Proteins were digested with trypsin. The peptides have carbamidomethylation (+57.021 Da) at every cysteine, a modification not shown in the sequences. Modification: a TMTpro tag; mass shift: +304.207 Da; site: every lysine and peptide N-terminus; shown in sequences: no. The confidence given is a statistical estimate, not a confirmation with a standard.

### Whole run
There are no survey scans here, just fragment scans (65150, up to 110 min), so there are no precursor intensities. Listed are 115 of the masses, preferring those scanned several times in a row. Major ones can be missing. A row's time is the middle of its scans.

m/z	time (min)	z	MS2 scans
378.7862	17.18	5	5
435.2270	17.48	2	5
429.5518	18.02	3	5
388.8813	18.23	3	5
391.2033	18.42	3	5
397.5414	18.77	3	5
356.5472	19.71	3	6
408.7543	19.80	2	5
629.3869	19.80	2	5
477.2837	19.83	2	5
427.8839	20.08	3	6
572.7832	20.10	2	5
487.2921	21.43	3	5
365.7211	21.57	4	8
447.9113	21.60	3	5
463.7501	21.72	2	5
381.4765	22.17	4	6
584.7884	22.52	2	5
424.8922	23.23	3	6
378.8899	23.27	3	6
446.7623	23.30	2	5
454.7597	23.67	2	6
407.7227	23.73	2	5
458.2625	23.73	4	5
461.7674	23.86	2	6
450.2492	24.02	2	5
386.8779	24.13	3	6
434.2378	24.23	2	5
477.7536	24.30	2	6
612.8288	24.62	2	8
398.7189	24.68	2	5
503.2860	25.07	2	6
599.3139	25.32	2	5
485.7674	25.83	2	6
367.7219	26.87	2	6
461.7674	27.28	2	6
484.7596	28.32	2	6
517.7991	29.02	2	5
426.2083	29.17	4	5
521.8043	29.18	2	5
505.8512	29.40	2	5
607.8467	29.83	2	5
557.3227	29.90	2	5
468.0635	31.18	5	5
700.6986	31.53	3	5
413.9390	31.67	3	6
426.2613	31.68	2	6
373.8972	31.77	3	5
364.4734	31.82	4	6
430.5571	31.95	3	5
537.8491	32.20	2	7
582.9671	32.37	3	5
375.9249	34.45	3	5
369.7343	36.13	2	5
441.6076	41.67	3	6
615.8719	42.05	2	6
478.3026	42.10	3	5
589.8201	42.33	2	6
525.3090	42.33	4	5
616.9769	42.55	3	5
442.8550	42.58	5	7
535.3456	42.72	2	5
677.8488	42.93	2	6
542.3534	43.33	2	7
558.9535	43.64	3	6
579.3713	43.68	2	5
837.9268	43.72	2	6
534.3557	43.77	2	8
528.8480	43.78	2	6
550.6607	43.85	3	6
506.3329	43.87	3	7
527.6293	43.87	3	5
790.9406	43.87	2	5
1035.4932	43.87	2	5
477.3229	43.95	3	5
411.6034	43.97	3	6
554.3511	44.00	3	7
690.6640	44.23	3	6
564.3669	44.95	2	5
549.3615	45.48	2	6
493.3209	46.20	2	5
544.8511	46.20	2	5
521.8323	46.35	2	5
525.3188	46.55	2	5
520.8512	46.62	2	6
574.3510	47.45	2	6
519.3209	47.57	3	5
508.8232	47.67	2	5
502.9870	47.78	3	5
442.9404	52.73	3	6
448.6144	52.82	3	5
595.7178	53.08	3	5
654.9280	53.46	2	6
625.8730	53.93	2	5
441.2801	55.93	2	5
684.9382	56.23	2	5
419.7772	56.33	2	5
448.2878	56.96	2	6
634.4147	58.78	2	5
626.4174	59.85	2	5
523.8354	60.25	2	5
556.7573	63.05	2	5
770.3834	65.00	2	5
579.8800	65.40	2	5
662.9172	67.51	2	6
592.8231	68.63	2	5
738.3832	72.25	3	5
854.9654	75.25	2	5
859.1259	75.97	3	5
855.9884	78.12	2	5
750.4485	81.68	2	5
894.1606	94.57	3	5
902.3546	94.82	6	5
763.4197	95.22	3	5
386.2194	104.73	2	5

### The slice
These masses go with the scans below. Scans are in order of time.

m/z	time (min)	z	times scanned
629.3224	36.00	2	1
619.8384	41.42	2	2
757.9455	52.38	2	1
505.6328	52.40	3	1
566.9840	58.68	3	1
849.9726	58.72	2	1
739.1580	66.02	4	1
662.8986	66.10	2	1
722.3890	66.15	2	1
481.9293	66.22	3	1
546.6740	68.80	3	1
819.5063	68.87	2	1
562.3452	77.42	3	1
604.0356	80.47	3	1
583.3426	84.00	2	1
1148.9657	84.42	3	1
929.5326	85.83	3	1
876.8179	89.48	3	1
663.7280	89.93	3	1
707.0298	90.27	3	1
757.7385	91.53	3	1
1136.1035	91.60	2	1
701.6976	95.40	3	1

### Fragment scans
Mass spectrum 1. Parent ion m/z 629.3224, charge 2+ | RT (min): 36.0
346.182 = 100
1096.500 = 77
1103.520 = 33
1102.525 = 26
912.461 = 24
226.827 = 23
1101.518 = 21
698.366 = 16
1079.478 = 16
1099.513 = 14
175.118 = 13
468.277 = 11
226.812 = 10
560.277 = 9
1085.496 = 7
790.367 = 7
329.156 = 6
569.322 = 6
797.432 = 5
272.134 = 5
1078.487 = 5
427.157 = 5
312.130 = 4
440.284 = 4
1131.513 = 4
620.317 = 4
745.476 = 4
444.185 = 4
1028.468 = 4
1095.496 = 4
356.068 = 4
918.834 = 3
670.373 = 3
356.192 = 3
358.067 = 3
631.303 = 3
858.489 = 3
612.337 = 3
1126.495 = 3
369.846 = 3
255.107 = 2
Candidate: YTEVDGNR
ID confidence: firm, 99%
Interpreted peaks: 175.118 [y1], 272.134 [y2-NH3], 329.156 [y3-NH3], 346.182 [y3], 440.284 [a1], 444.185 [y4-NH3], 468.277 [b1], 560.277 [y5], 569.322 [b2], 620.317 [precursor-H2O(2+)], 670.373 [a3], 698.366 [b3], 790.367 [y7], 797.432 [b4], 912.461 [b5]

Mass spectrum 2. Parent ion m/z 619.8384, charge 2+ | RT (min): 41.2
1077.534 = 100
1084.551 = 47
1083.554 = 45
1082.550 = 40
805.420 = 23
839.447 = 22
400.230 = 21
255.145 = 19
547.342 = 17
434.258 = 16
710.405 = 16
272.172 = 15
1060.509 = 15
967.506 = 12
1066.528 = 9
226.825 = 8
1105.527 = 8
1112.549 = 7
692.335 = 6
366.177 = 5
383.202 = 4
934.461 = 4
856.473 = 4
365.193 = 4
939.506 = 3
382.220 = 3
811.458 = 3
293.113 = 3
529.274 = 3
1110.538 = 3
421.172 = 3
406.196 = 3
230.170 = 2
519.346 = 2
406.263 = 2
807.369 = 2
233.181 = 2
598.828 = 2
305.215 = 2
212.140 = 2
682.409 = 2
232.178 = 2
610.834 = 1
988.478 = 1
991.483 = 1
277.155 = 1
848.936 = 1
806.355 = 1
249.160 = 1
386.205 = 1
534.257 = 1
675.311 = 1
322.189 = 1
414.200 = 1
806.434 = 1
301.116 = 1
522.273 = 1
Candidate: EIYEQPR
ID confidence: firm, 99%
Interpreted peaks: 255.145 [y2-NH3], 272.172 [y2], 305.215 [intact tag], 382.220 [y3-H2O], 383.202 [y3-NH3], 400.230 [y3], 406.196 [internal-IYE], 406.263 [a1], 421.172 [internal-YEQ], 434.258 [b1], 519.346 [a2], 529.274 [y4], 534.257 [internal-IYEQ], 547.342 [b2], 610.834 [precursor-H2O(2+)], 675.311 [y5-NH3], 682.409 [a3], 692.335 [y5], 710.405 [b3], 805.420 [y6], 811.458 [a4], 839.447 [b4], 939.506 [a5], 967.506 [b5]

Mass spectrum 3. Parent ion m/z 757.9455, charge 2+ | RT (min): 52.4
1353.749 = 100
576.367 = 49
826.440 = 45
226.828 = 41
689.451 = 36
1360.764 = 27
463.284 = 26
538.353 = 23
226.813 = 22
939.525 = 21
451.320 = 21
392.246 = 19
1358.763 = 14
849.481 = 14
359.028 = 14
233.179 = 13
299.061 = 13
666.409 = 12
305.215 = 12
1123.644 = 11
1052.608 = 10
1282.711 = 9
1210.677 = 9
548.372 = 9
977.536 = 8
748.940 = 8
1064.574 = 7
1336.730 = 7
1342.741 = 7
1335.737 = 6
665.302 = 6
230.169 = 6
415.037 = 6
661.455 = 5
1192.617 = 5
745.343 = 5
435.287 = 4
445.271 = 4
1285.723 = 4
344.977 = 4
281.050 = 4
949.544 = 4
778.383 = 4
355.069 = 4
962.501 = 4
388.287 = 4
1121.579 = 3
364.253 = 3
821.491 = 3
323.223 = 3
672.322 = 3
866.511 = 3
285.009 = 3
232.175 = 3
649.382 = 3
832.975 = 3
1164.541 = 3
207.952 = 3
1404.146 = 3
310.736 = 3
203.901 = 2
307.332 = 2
Candidate: SALICQSK
ID confidence: firm, 99%
Interpreted peaks: 305.215 [intact tag], 364.253 [a1], 392.246 [b1], 435.287 [a2], 445.271 [b2-H2O], 451.320 [y1], 463.284 [b2], 538.353 [y2], 548.372 [a3], 576.367 [b3], 649.382 [y3-NH3], 661.455 [a4], 666.409 [y3], 689.451 [b4], 748.940 [precursor-H2O(2+)], 821.491 [a5], 826.440 [y4], 849.481 [b5], 939.525 [y5], 949.544 [a6], 977.536 [b6], 1052.608 [y6], 1064.574 [b7], 1123.644 [y7]

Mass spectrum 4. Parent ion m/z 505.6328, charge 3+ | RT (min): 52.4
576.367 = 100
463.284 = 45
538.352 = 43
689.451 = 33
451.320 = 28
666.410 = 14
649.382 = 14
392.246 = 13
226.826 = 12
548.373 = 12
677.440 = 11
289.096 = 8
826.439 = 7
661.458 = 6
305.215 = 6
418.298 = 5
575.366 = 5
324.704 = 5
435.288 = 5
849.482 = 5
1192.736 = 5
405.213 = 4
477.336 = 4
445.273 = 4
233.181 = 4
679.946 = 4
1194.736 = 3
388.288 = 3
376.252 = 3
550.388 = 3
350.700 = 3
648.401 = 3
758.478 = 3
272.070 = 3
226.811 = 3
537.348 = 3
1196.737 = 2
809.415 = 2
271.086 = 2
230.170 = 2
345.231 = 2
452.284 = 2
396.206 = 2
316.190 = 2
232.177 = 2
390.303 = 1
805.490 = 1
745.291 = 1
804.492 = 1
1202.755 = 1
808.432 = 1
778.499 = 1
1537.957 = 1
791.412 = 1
Same neutral mass as scan 3, in a different charge state and at about the same time. Shared peaks include scan 3's b2, b3, b4, b5, y1, y2, y3 and y4.
Candidate: SALICQSK
ID confidence: firm, 99%
Interpreted peaks: 289.096 [internal-CQ], 305.215 [intact tag], 324.704 [y3-H2O(2+)], 392.246 [b1], 405.213 [y4-NH3(2+)], 435.288 [a2], 445.273 [b2-H2O], 451.320 [y1], 463.284 [b2], 538.352 [y2], 548.373 [a3], 576.367 [b3], 648.401 [y3-H2O], 649.382 [y3-NH3], 661.458 [a4], 666.410 [y3], 689.451 [b4], 808.432 [y4-H2O], 809.415 [y4-NH3], 826.439 [y4], 849.482 [b5]

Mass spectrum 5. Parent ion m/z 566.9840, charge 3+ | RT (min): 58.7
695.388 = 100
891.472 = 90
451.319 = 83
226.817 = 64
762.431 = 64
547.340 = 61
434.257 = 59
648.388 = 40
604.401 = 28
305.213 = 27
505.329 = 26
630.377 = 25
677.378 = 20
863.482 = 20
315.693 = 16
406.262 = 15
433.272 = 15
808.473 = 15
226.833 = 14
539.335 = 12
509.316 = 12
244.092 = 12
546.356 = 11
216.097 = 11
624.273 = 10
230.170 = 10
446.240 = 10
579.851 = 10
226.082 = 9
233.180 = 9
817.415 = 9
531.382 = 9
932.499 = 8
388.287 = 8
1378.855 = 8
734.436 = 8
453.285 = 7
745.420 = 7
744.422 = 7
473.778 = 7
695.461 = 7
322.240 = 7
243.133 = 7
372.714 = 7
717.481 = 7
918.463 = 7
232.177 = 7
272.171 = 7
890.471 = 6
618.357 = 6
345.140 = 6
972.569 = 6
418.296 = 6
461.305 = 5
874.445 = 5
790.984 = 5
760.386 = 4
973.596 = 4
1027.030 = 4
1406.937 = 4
Candidate: EITNEIEDK
ID confidence: firm, 99%
Interpreted peaks: 216.097 [internal-TN], 226.082 [internal-NE-H2O], 243.133 [internal-EI], 244.092 [internal-NE], 305.213 [intact tag], 345.140 [internal-TNE], 406.262 [a1], 434.257 [b1], 451.319 [y1], 547.340 [b2], 630.377 [b3-H2O], 648.388 [b3], 677.378 [y3-H2O], 695.388 [y3], 734.436 [a4], 744.422 [b4-H2O], 762.431 [b4], 808.473 [y4], 863.482 [a5], 874.445 [b5-NH3], 891.472 [b5]

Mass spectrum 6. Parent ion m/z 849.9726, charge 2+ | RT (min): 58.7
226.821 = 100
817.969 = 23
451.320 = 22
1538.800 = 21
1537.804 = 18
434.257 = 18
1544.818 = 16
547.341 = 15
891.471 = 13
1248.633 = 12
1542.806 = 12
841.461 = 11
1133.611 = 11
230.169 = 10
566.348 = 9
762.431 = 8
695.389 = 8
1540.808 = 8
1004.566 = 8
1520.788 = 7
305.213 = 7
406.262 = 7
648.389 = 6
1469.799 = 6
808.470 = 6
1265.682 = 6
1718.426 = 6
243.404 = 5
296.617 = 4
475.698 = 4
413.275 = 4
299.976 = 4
The same neutral mass as scan 5, at another charge and at about the same time. Recurring here: scan 5's b1, b2, b3, b4, b5, y1, y3 and y4.
Candidate: EITNEIEDK
ID confidence: firm, 99%
Interpreted peaks: 305.213 [intact tag], 406.262 [a1], 434.257 [b1], 451.320 [y1], 547.341 [b2], 566.348 [y2], 648.389 [b3], 695.389 [y3], 762.431 [b4], 808.470 [y4], 841.461 [precursor-NH3(2+)], 891.471 [b5], 1004.566 [b6], 1133.611 [b7], 1248.633 [b8], 1265.682 [y8]

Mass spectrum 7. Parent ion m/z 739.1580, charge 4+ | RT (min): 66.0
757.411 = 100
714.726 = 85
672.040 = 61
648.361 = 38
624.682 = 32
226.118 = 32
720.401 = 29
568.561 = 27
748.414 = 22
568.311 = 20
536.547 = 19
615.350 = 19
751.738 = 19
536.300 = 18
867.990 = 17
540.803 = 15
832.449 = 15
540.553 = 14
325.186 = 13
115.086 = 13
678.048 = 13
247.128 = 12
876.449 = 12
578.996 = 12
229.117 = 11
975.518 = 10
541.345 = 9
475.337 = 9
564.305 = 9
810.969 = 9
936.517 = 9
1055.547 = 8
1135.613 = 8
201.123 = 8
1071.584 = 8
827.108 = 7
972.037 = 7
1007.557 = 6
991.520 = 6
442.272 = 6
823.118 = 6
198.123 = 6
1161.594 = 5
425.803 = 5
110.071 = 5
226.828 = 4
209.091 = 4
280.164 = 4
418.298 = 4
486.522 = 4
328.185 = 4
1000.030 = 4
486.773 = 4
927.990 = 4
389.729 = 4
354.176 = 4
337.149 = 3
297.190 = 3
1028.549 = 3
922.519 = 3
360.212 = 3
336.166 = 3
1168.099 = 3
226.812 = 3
Candidate: LKVYAGNEHNHAAQQPQVLDI
ID confidence: firm, 99%
Interpreted peaks: 110.071 [imm(H)], 198.123 [internal-QP-CO], 226.118 [internal-QP], 229.117 [y2-H2O], 247.128 [y2], 325.186 [internal-PQV], 328.185 [internal-VLD], 354.176 [internal-QQP], 360.212 [y3], 418.298 [b1], 425.803 [b2(2+)], 475.337 [b3(2+)], 578.996 [b10(3+)], 624.682 [b11(3+)], 648.361 [b12(3+)], 672.040 [b13(3+)], 714.726 [b14(3+)], 757.411 [b15(3+)], 810.969 [b9(2+)], 832.449 [b17(3+)], 867.990 [b10(2+)], 936.517 [b11(2+)], 972.037 [b12(2+)], 1007.557 [b13(2+)], 1071.584 [b14(2+)], 1135.613 [b15(2+)]

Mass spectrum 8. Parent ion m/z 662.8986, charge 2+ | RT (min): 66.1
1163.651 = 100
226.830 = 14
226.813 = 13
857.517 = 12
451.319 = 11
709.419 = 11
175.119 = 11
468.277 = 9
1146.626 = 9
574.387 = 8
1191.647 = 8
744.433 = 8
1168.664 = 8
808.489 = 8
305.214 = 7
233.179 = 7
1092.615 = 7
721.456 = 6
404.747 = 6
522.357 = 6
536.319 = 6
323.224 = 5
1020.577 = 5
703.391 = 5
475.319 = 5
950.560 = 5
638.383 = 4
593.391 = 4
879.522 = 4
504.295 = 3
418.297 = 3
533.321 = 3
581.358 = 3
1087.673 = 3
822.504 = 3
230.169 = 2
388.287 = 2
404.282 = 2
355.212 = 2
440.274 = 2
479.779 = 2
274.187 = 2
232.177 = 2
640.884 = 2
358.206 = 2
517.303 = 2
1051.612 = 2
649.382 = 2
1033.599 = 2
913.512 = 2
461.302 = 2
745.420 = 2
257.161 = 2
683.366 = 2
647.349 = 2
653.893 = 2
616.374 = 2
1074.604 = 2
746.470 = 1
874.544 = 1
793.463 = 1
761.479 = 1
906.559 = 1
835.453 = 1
Candidate: YLGAVAATVR
ID confidence: firm, 99%
Interpreted peaks: 175.119 [y1], 257.161 [y2-NH3], 274.187 [y2], 305.214 [intact tag], 358.206 [y3-NH3], 468.277 [b1], 517.303 [y5], 581.358 [b2], 616.374 [y6], 638.383 [b3], 653.893 [precursor-H2O(2+)], 709.419 [b4], 744.433 [y8], 808.489 [b5], 857.517 [y9], 879.522 [b6], 950.560 [b7], 1033.599 [b8-H2O], 1051.612 [b8]

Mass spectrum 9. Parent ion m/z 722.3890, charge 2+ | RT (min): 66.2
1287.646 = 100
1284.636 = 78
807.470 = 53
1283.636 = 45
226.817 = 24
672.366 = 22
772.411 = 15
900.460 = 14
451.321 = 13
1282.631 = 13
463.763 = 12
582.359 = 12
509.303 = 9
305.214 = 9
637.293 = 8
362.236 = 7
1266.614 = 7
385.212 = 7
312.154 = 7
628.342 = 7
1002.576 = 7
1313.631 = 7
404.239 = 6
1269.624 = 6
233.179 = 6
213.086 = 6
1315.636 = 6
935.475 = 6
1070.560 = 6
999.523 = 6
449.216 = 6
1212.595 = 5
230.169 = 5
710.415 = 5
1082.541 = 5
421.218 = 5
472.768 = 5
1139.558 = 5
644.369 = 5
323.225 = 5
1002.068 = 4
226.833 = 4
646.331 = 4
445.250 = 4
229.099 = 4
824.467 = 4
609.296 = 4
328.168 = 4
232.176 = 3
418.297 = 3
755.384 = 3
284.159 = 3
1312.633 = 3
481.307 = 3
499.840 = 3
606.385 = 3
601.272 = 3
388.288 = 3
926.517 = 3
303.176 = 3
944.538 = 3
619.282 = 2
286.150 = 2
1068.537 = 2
Candidate: GFYPMVAAQR
ID confidence: firm, 99%
Interpreted peaks: 286.150 [y2-NH3], 303.176 [y2], 305.214 [intact tag], 362.236 [b1], 445.250 [y4], 481.307 [a2], 509.303 [b2], 644.369 [a3], 672.366 [b3], 755.384 [y7-NH3], 772.411 [y7], 900.460 [b5], 935.475 [y8], 999.523 [b6], 1070.560 [b7], 1082.541 [y9]

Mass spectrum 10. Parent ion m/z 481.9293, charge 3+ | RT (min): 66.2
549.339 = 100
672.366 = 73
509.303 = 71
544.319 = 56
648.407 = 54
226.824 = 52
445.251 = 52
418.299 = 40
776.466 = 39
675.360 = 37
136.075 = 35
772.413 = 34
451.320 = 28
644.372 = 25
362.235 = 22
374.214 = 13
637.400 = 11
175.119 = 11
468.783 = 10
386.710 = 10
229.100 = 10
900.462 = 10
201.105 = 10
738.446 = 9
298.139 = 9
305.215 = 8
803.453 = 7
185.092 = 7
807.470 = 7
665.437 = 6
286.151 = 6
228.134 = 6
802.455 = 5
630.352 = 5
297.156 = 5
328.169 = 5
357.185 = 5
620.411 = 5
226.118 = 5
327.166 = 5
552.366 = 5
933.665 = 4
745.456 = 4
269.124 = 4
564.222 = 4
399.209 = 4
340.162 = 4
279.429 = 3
Same neutral mass as scan 9, at another charge and at about the same time. Shared peaks include that scan's b1, b2, b3, b5, y4 and y7.
Candidate: GFYPMVAAQR
ID confidence: firm, 99%
Interpreted peaks: 136.075 [imm(Y)], 175.119 [y1], 201.105 [internal-PM-CO], 229.100 [internal-PM], 286.151 [y2-NH3], 305.215 [intact tag], 328.169 [internal-PMV], 357.185 [y3-NH3], 362.235 [b1], 374.214 [y3], 386.710 [y7(2+)], 445.251 [y4], 509.303 [b2], 544.319 [y5], 644.372 [a3], 672.366 [b3], 675.360 [y6], 772.413 [y7], 900.462 [b5]

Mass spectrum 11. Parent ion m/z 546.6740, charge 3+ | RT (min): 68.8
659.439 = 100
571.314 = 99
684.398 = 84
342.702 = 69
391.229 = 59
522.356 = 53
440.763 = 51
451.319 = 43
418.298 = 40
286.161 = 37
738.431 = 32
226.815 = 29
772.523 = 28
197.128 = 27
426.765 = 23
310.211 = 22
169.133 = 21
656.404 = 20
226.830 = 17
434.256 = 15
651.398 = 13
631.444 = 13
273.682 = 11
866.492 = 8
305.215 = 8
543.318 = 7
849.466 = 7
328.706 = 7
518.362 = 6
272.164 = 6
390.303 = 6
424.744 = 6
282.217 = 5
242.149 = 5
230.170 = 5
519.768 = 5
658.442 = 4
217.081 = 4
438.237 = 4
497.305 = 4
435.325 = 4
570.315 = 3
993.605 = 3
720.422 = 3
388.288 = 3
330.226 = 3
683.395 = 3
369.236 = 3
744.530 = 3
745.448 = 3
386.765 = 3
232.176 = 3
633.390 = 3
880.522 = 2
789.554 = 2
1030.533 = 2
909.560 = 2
Candidate: IQILQSEAK
ID confidence: firm, 99%
Interpreted peaks: 305.215 [intact tag], 390.303 [a1], 418.298 [b1], 424.744 [y5-H2O(2+)], 451.319 [y1], 518.362 [a2], 522.356 [y2], 631.444 [a3], 633.390 [y3-H2O], 651.398 [y3], 659.439 [b3], 720.422 [y4-H2O], 738.431 [y4], 744.530 [a4], 772.523 [b4], 849.466 [y5-NH3], 866.492 [y5]

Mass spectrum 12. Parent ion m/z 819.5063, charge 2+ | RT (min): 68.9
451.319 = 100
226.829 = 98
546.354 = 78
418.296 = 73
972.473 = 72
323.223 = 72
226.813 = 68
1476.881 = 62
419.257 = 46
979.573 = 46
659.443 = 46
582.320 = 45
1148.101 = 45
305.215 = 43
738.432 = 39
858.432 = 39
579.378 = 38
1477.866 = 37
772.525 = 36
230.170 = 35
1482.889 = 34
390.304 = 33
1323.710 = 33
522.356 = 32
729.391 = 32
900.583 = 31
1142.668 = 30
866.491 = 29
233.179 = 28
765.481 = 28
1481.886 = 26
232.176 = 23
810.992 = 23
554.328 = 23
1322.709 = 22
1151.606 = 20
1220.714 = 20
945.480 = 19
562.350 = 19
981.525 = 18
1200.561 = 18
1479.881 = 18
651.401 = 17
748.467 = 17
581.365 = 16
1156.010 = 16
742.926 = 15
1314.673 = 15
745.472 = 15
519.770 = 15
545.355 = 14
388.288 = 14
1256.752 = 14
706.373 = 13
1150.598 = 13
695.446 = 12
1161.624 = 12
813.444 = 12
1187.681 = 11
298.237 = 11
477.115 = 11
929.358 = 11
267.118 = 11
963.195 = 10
Same neutral mass as scan 11, in a different charge state and at about the same time. The peaks in common include scan 11's b1, b3, b4, y1, y2, y3, y4 and y5.
Candidate: IQILQSEAK
ID confidence: firm, 99%
Interpreted peaks: 305.215 [intact tag], 390.304 [a1], 418.296 [b1], 451.319 [y1], 522.356 [y2], 546.354 [b2], 651.401 [y3], 659.443 [b3], 738.432 [y4], 772.525 [b4], 810.992 [precursor-NH3(2+)], 866.491 [y5], 900.583 [b5], 979.573 [y6], 1187.681 [b8], 1220.714 [y8]

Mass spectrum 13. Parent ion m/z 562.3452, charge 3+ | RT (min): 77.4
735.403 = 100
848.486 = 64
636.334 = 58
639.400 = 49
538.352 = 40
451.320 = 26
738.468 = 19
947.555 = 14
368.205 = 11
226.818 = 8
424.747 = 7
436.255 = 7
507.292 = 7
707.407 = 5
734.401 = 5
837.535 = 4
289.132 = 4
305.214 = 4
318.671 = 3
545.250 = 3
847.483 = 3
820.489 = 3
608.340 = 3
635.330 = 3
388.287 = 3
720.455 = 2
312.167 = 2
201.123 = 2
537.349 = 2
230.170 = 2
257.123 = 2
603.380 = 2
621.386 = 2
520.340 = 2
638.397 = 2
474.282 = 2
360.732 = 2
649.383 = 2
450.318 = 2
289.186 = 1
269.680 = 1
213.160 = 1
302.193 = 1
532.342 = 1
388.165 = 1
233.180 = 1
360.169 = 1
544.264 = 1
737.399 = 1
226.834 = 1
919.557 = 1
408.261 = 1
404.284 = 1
Candidate: MAEVLVVTSK
ID confidence: firm, 99%
Interpreted peaks: 201.123 [internal-VT], 213.160 [internal-VL], 269.680 [y2(2+)], 305.214 [intact tag], 360.732 [y4-H2O(2+)], 408.261 [a1], 436.255 [b1], 451.320 [y1], 507.292 [b2], 520.340 [y2-H2O], 538.352 [y2], 608.340 [a3], 621.386 [y3-H2O], 636.334 [b3], 639.400 [y3], 707.407 [a4], 720.455 [y4-H2O], 735.403 [b4], 738.468 [y4], 820.489 [a5], 837.535 [y5], 848.486 [b5], 919.557 [a6], 947.555 [b6]

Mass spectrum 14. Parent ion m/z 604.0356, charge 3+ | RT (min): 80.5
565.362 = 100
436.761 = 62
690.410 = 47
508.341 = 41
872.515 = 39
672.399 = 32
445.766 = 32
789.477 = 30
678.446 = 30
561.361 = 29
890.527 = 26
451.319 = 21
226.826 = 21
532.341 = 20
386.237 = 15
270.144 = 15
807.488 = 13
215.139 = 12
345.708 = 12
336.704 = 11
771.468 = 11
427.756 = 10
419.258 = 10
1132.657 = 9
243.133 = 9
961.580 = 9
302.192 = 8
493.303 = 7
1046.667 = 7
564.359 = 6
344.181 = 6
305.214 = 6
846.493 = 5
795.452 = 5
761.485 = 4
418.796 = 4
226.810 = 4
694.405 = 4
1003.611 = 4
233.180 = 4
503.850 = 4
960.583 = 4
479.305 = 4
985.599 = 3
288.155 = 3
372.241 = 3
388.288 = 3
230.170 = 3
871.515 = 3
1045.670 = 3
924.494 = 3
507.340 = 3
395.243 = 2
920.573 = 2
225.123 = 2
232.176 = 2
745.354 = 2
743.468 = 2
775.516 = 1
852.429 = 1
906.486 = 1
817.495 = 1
Candidate: NLASVTLELGGK
ID confidence: firm, 99%
Interpreted peaks: 215.139 [internal-TL], 225.123 [internal-LE-H2O], 243.133 [internal-LE], 270.144 [internal-SVT-H2O], 288.155 [internal-SVT], 305.214 [intact tag], 344.181 [internal-TLE], 395.243 [y5-H2O(2+)], 419.258 [b1], 451.319 [y1], 508.341 [y2], 532.341 [b2], 565.362 [y3], 672.399 [b4-H2O], 678.446 [y4], 690.410 [b4], 761.485 [a5], 771.468 [b5-H2O], 789.477 [b5], 807.488 [y5], 872.515 [b6-H2O], 890.527 [b6], 920.573 [y6], 985.599 [b7-H2O], 1003.611 [b7], 1132.657 [b8]

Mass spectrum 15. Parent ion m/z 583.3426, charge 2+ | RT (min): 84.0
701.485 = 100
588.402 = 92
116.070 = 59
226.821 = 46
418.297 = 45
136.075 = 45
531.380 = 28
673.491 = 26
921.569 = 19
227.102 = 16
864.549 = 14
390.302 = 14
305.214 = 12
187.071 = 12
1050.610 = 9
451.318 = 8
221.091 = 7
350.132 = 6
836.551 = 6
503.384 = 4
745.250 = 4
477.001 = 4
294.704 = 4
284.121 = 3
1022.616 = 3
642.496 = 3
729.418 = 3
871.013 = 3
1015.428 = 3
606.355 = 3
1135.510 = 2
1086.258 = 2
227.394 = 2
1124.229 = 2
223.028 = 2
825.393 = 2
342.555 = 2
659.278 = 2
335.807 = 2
Candidate: LIGLYGEP
ID confidence: firm, 99%
Interpreted peaks: 116.070 [y1], 136.075 [imm(Y)], 187.071 [internal-GE], 221.091 [internal-YG], 227.102 [y2-H2O], 284.121 [y3-H2O], 305.214 [intact tag], 350.132 [internal-YGE], 390.302 [a1], 418.297 [b1], 503.384 [a2], 531.380 [b2], 588.402 [b3], 673.491 [a4], 701.485 [b4], 836.551 [a5], 864.549 [b5], 921.569 [b6], 1022.616 [a7], 1050.610 [b7]

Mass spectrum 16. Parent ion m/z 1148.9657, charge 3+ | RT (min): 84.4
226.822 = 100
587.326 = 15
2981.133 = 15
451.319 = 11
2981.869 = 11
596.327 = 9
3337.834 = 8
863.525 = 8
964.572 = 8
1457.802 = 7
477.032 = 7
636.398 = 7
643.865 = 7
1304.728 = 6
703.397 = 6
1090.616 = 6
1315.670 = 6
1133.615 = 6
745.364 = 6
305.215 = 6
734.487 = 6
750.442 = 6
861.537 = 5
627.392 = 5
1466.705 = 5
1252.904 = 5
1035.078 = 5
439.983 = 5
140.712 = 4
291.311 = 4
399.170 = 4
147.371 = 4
Candidate: LTTLQDNTITTSLQYANGQITLNGQK
ID confidence: good, 90%
Interpreted peaks: 305.215 [intact tag], 451.319 [y1], 636.398 [y3], 750.442 [y4], 861.537 [b5], 863.525 [y5], 964.572 [y6], 1304.728 [b9]

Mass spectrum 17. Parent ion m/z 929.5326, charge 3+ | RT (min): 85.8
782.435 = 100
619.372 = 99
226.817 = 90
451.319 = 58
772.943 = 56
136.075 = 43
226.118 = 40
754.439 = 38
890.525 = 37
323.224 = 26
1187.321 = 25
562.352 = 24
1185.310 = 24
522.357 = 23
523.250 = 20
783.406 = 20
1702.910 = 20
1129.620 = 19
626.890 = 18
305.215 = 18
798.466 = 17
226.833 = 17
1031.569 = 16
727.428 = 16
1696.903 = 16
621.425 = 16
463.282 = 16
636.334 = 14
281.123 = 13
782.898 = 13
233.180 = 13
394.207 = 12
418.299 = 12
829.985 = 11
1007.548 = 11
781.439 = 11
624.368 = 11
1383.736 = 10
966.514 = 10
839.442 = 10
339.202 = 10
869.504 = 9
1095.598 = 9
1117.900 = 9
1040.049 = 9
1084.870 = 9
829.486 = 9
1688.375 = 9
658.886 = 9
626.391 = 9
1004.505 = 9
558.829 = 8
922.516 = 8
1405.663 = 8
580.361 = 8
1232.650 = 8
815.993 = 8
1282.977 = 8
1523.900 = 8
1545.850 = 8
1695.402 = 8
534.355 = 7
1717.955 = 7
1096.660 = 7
Candidate: EKSYLSLDLPYAAFEK
ID confidence: firm, 99%
Interpreted peaks: 136.075 [imm(Y)], 305.215 [intact tag], 451.319 [y1], 558.829 [b4(2+)], 562.352 [y2-H2O], 580.361 [y2], 658.886 [b6(2+)], 727.428 [y3], 772.943 [b8(2+)], 781.439 [y4-NH3], 798.466 [y4], 829.486 [b9(2+)], 829.985 [b9(2+)+i], 869.504 [y5], 1095.598 [b14-NH3(2+)], 1129.620 [y7]

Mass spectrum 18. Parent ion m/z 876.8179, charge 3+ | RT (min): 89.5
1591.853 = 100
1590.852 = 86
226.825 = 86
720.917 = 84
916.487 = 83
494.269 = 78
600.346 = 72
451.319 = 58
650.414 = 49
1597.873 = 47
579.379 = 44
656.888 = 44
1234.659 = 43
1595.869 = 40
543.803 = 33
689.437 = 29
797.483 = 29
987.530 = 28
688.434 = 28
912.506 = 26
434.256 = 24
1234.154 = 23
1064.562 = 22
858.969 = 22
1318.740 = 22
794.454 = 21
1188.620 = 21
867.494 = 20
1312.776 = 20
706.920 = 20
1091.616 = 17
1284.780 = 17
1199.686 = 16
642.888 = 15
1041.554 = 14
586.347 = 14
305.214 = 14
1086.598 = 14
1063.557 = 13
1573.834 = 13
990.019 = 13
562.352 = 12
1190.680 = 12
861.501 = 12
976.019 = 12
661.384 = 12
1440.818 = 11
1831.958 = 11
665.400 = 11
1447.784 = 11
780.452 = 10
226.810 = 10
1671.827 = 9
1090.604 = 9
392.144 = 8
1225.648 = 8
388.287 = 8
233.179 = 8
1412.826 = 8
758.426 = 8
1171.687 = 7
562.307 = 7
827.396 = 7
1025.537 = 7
Candidate: QRWPDVLLQFEDFAQK
ID confidence: firm, 99%
Interpreted peaks: 305.214 [intact tag], 392.144 [internal-FED], 451.319 [y1], 494.269 [b5(2+)], 543.803 [b6(2+)], 562.352 [y2-NH3], 579.379 [y2], 600.346 [b7(2+)], 650.414 [y3], 656.888 [b8(2+)], 720.917 [b9(2+)], 758.426 [b3-NH3], 780.452 [y4-NH3], 794.454 [b10(2+)], 797.483 [y4], 858.969 [b11(2+)], 912.506 [y5], 916.487 [b12(2+)], 987.530 [b5], 990.019 [b13(2+)], 1025.537 [b14(2+)], 1041.554 [y6], 1086.598 [b6], 1171.687 [a7], 1188.620 [y7], 1199.686 [b7], 1284.780 [a8], 1312.776 [b8], 1412.826 [a9], 1440.818 [b9], 1831.958 [b12]
Likely also present: EQVSLSDLLSSLR (2+, m/z 876.00): 661.384 [b3], 688.434 [y6], 861.501 [b5], 1063.557 [b7], 1090.604 [y10]

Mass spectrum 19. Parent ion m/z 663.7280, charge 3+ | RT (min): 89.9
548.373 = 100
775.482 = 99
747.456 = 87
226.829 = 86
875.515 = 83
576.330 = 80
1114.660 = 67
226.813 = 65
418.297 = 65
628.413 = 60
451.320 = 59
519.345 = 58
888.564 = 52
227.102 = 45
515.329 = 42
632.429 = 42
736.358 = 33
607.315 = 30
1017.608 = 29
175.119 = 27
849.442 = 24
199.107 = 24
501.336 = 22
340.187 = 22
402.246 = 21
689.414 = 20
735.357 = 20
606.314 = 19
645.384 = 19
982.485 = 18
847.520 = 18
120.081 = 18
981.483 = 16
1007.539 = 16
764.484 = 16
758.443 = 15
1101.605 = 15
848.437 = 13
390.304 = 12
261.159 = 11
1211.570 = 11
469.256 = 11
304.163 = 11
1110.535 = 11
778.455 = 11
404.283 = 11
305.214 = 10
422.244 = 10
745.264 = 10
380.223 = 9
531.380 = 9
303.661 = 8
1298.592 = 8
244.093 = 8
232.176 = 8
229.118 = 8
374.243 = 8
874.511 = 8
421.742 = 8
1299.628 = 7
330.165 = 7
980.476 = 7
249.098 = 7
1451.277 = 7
Candidate: ITLDQPEIFLIQVR
ID confidence: firm, 99%
Interpreted peaks: 120.081 [imm(F)], 175.119 [y1], 199.107 [internal-PE-CO], 227.102 [internal-PE], 229.118 [internal-LD], 244.093 [internal-DQ], 261.159 [internal-IF], 305.214 [intact tag], 330.165 [internal-TLD], 340.187 [internal-PEI], 374.243 [internal-IFL], 390.304 [a1], 402.246 [y3], 418.297 [b1], 501.336 [b2-H2O], 515.329 [y4], 519.345 [b2], 628.413 [y5], 632.429 [b3], 747.456 [b4], 775.482 [y6], 847.520 [a5], 875.515 [b5], 888.564 [y7], 1017.608 [y8], 1101.605 [b7], 1114.660 [y9]
Likely also present: VGDLSTEMIEHFFR (3+, m/z 662.34): 469.256 [y3], 576.330 [b3], 606.314 [y4], 689.414 [b4], 735.357 [y5], 848.437 [y6]

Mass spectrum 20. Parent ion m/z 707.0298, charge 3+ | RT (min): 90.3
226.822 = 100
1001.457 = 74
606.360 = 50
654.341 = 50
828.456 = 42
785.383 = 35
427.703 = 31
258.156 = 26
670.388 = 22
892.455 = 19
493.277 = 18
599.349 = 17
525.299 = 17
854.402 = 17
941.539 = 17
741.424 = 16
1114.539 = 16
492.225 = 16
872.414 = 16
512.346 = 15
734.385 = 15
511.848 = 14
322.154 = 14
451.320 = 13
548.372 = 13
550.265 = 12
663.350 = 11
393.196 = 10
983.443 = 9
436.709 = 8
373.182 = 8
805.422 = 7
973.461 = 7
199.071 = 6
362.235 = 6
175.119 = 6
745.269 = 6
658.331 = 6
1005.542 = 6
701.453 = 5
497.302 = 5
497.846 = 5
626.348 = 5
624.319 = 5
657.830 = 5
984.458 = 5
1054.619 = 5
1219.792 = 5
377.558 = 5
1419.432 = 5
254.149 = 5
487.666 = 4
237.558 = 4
Candidate: GYEMSELLSAALLDM[Oxidation]R
ID confidence: firm, 99%
Interpreted peaks: 175.119 [y1], 258.156 [y2-CH4SO], 322.154 [y2], 362.235 [b1], 373.182 [y3-CH4SO], 497.302 [a2], 525.299 [b2], 550.265 [y4], 599.349 [y5-CH4SO], 626.348 [a3], 654.341 [b3], 663.350 [y5], 670.388 [y6-CH4SO], 734.385 [y6], 741.424 [y7-CH4SO], 785.383 [b4], 805.422 [y7], 828.456 [y8-CH4SO], 854.402 [b5-H2O], 872.414 [b5], 892.455 [y8], 941.539 [y9-CH4SO], 973.461 [a6], 983.443 [b6-H2O], 1001.457 [b6], 1005.542 [y9], 1054.619 [y10-CH4SO], 1114.539 [b7]

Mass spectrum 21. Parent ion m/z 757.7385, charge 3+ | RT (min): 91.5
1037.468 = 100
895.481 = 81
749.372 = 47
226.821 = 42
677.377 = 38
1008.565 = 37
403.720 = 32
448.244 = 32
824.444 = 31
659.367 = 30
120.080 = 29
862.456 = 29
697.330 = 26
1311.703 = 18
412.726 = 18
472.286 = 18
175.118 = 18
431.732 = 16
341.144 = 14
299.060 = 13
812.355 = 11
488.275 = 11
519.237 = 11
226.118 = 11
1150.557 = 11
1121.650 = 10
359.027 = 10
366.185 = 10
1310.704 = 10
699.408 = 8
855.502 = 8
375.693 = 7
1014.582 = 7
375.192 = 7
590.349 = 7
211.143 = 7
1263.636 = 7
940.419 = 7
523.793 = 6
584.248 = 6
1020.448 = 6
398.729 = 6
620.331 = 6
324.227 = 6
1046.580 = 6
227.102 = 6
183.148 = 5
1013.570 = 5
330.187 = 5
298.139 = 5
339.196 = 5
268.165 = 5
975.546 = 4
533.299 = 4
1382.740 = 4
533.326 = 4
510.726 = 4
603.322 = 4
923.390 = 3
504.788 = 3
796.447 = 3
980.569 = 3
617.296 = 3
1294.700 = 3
Candidate: EVGSFALLIPQDLYMDR
ID confidence: firm, 99%
Interpreted peaks: 120.080 [imm(F)], 175.118 [y1], 183.148 [internal-IP-CO], 211.143 [internal-IP], 226.118 [internal-PQ], 324.227 [internal-LIP], 341.144 [internal-PQD], 510.726 [y8-NH3(2+)], 519.237 [y8(2+)], 533.326 [b2], 584.248 [y4], 590.349 [b3], 659.367 [b4-H2O], 677.377 [b4], 697.330 [y5], 796.447 [a5], 812.355 [y6], 824.444 [b5], 895.481 [b6], 923.390 [y7-NH3], 940.419 [y7], 980.569 [a7], 1008.565 [b7], 1020.448 [y8-NH3], 1037.468 [y8], 1121.650 [b8], 1150.557 [y9], 1263.636 [y10]
Likely also present: GGNSELLAFAGPLLAPEAGTGVNIPLSR (4+, m/z 757.17): 472.286 [y4], 533.299 [b3], 620.331 [b4], 699.408 [y6], 749.372 [b5], 855.502 [y8], 862.456 [b6], 975.546 [b7], 1013.570 [y10], 1046.580 [b8], 1310.704 [y13]

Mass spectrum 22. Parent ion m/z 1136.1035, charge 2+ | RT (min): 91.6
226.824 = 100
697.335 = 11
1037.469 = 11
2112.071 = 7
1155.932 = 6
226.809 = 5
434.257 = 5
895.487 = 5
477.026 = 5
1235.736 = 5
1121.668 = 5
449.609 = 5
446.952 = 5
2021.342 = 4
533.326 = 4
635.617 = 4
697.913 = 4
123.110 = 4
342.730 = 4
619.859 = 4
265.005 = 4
The same neutral mass as scan 21, at another charge and at about the same time. Recurring here: that scan's b2, b6, y5 and y8.
Candidate: EVGSFALLIPQDLYMDR
ID confidence: good, 90%
Interpreted peaks: 434.257 [b1], 533.326 [b2], 697.335 [y5], 895.487 [b6], 1037.469 [y8]

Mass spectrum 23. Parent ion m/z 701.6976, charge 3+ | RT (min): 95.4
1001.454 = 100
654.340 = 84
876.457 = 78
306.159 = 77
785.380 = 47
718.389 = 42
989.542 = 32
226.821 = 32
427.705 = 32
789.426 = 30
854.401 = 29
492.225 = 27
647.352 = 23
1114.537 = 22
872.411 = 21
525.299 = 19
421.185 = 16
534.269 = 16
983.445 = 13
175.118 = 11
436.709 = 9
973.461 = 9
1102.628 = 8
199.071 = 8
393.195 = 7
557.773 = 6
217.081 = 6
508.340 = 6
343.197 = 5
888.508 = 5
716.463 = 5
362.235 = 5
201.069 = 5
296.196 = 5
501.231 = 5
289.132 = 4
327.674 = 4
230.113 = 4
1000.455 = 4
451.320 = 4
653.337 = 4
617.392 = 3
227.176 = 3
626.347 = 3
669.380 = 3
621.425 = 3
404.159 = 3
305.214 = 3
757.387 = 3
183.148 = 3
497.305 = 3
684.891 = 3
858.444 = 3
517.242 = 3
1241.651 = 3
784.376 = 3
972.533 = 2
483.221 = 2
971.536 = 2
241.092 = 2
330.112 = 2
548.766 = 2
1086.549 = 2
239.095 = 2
Relative to scan 20, the neutral mass is about 16.00 Da lighter. The peaks in common include that scan's b1, b2, b3, b4, b5, b6, b7 and y1. Shifted by that mass: scan 20's y2 to 306.159, y4 to 534.269, y5 to 647.352, y6 to 718.389, y7 to 789.426.
Candidate: GYEMSELLSAALLDMR
ID confidence: firm, 99%
Interpreted peaks: 175.118 [y1], 199.071 [internal-SE-H2O], 217.081 [internal-SE], 227.176 [internal-LL], 230.113 [internal-SAA], 289.132 [y2-NH3], 305.214 [intact tag], 306.159 [y2], 343.197 [internal-LSAA], 362.235 [b1], 404.159 [y3-NH3], 421.185 [y3], 497.305 [a2], 517.242 [y4-NH3], 525.299 [b2], 534.269 [y4], 626.347 [a3], 647.352 [y5], 654.340 [b3], 718.389 [y6], 757.387 [a4], 785.380 [b4], 789.426 [y7], 854.401 [b5-H2O], 858.444 [y8-H2O], 872.411 [b5], 876.457 [y8], 971.536 [y9-H2O], 972.533 [y9-H2O+i], 973.461 [a6], 983.445 [b6-H2O], 989.542 [y9], 1001.454 [b6], 1086.549 [a7], 1102.628 [y10], 1114.537 [b7]

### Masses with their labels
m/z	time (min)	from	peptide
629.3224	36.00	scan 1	YTEVDGNR
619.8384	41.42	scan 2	EIYEQPR
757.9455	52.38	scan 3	SALICQSK
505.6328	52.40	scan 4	SALICQSK
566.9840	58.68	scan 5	EITNEIEDK
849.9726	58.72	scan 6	EITNEIEDK
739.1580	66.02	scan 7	LKVYAGNEHNHAAQQPQVLDI
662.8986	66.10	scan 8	YLGAVAATVR
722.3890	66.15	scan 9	GFYPMVAAQR
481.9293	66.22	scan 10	GFYPMVAAQR
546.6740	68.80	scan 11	IQILQSEAK
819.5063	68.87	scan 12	IQILQSEAK
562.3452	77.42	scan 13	MAEVLVVTSK
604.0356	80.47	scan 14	NLASVTLELGGK
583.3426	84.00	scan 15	LIGLYGEP
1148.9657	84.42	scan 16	LTTLQDNTITTSLQYANGQITLNGQK
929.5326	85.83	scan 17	EKSYLSLDLPYAAFEK
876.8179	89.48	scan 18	QRWPDVLLQFEDFAQK
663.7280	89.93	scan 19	ITLDQPEIFLIQVR
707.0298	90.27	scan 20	GYEMSELLSAALLDM[Oxidation]R
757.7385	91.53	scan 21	EVGSFALLIPQDLYMDR
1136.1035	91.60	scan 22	EVGSFALLIPQDLYMDR
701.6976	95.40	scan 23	GYEMSELLSAALLDMR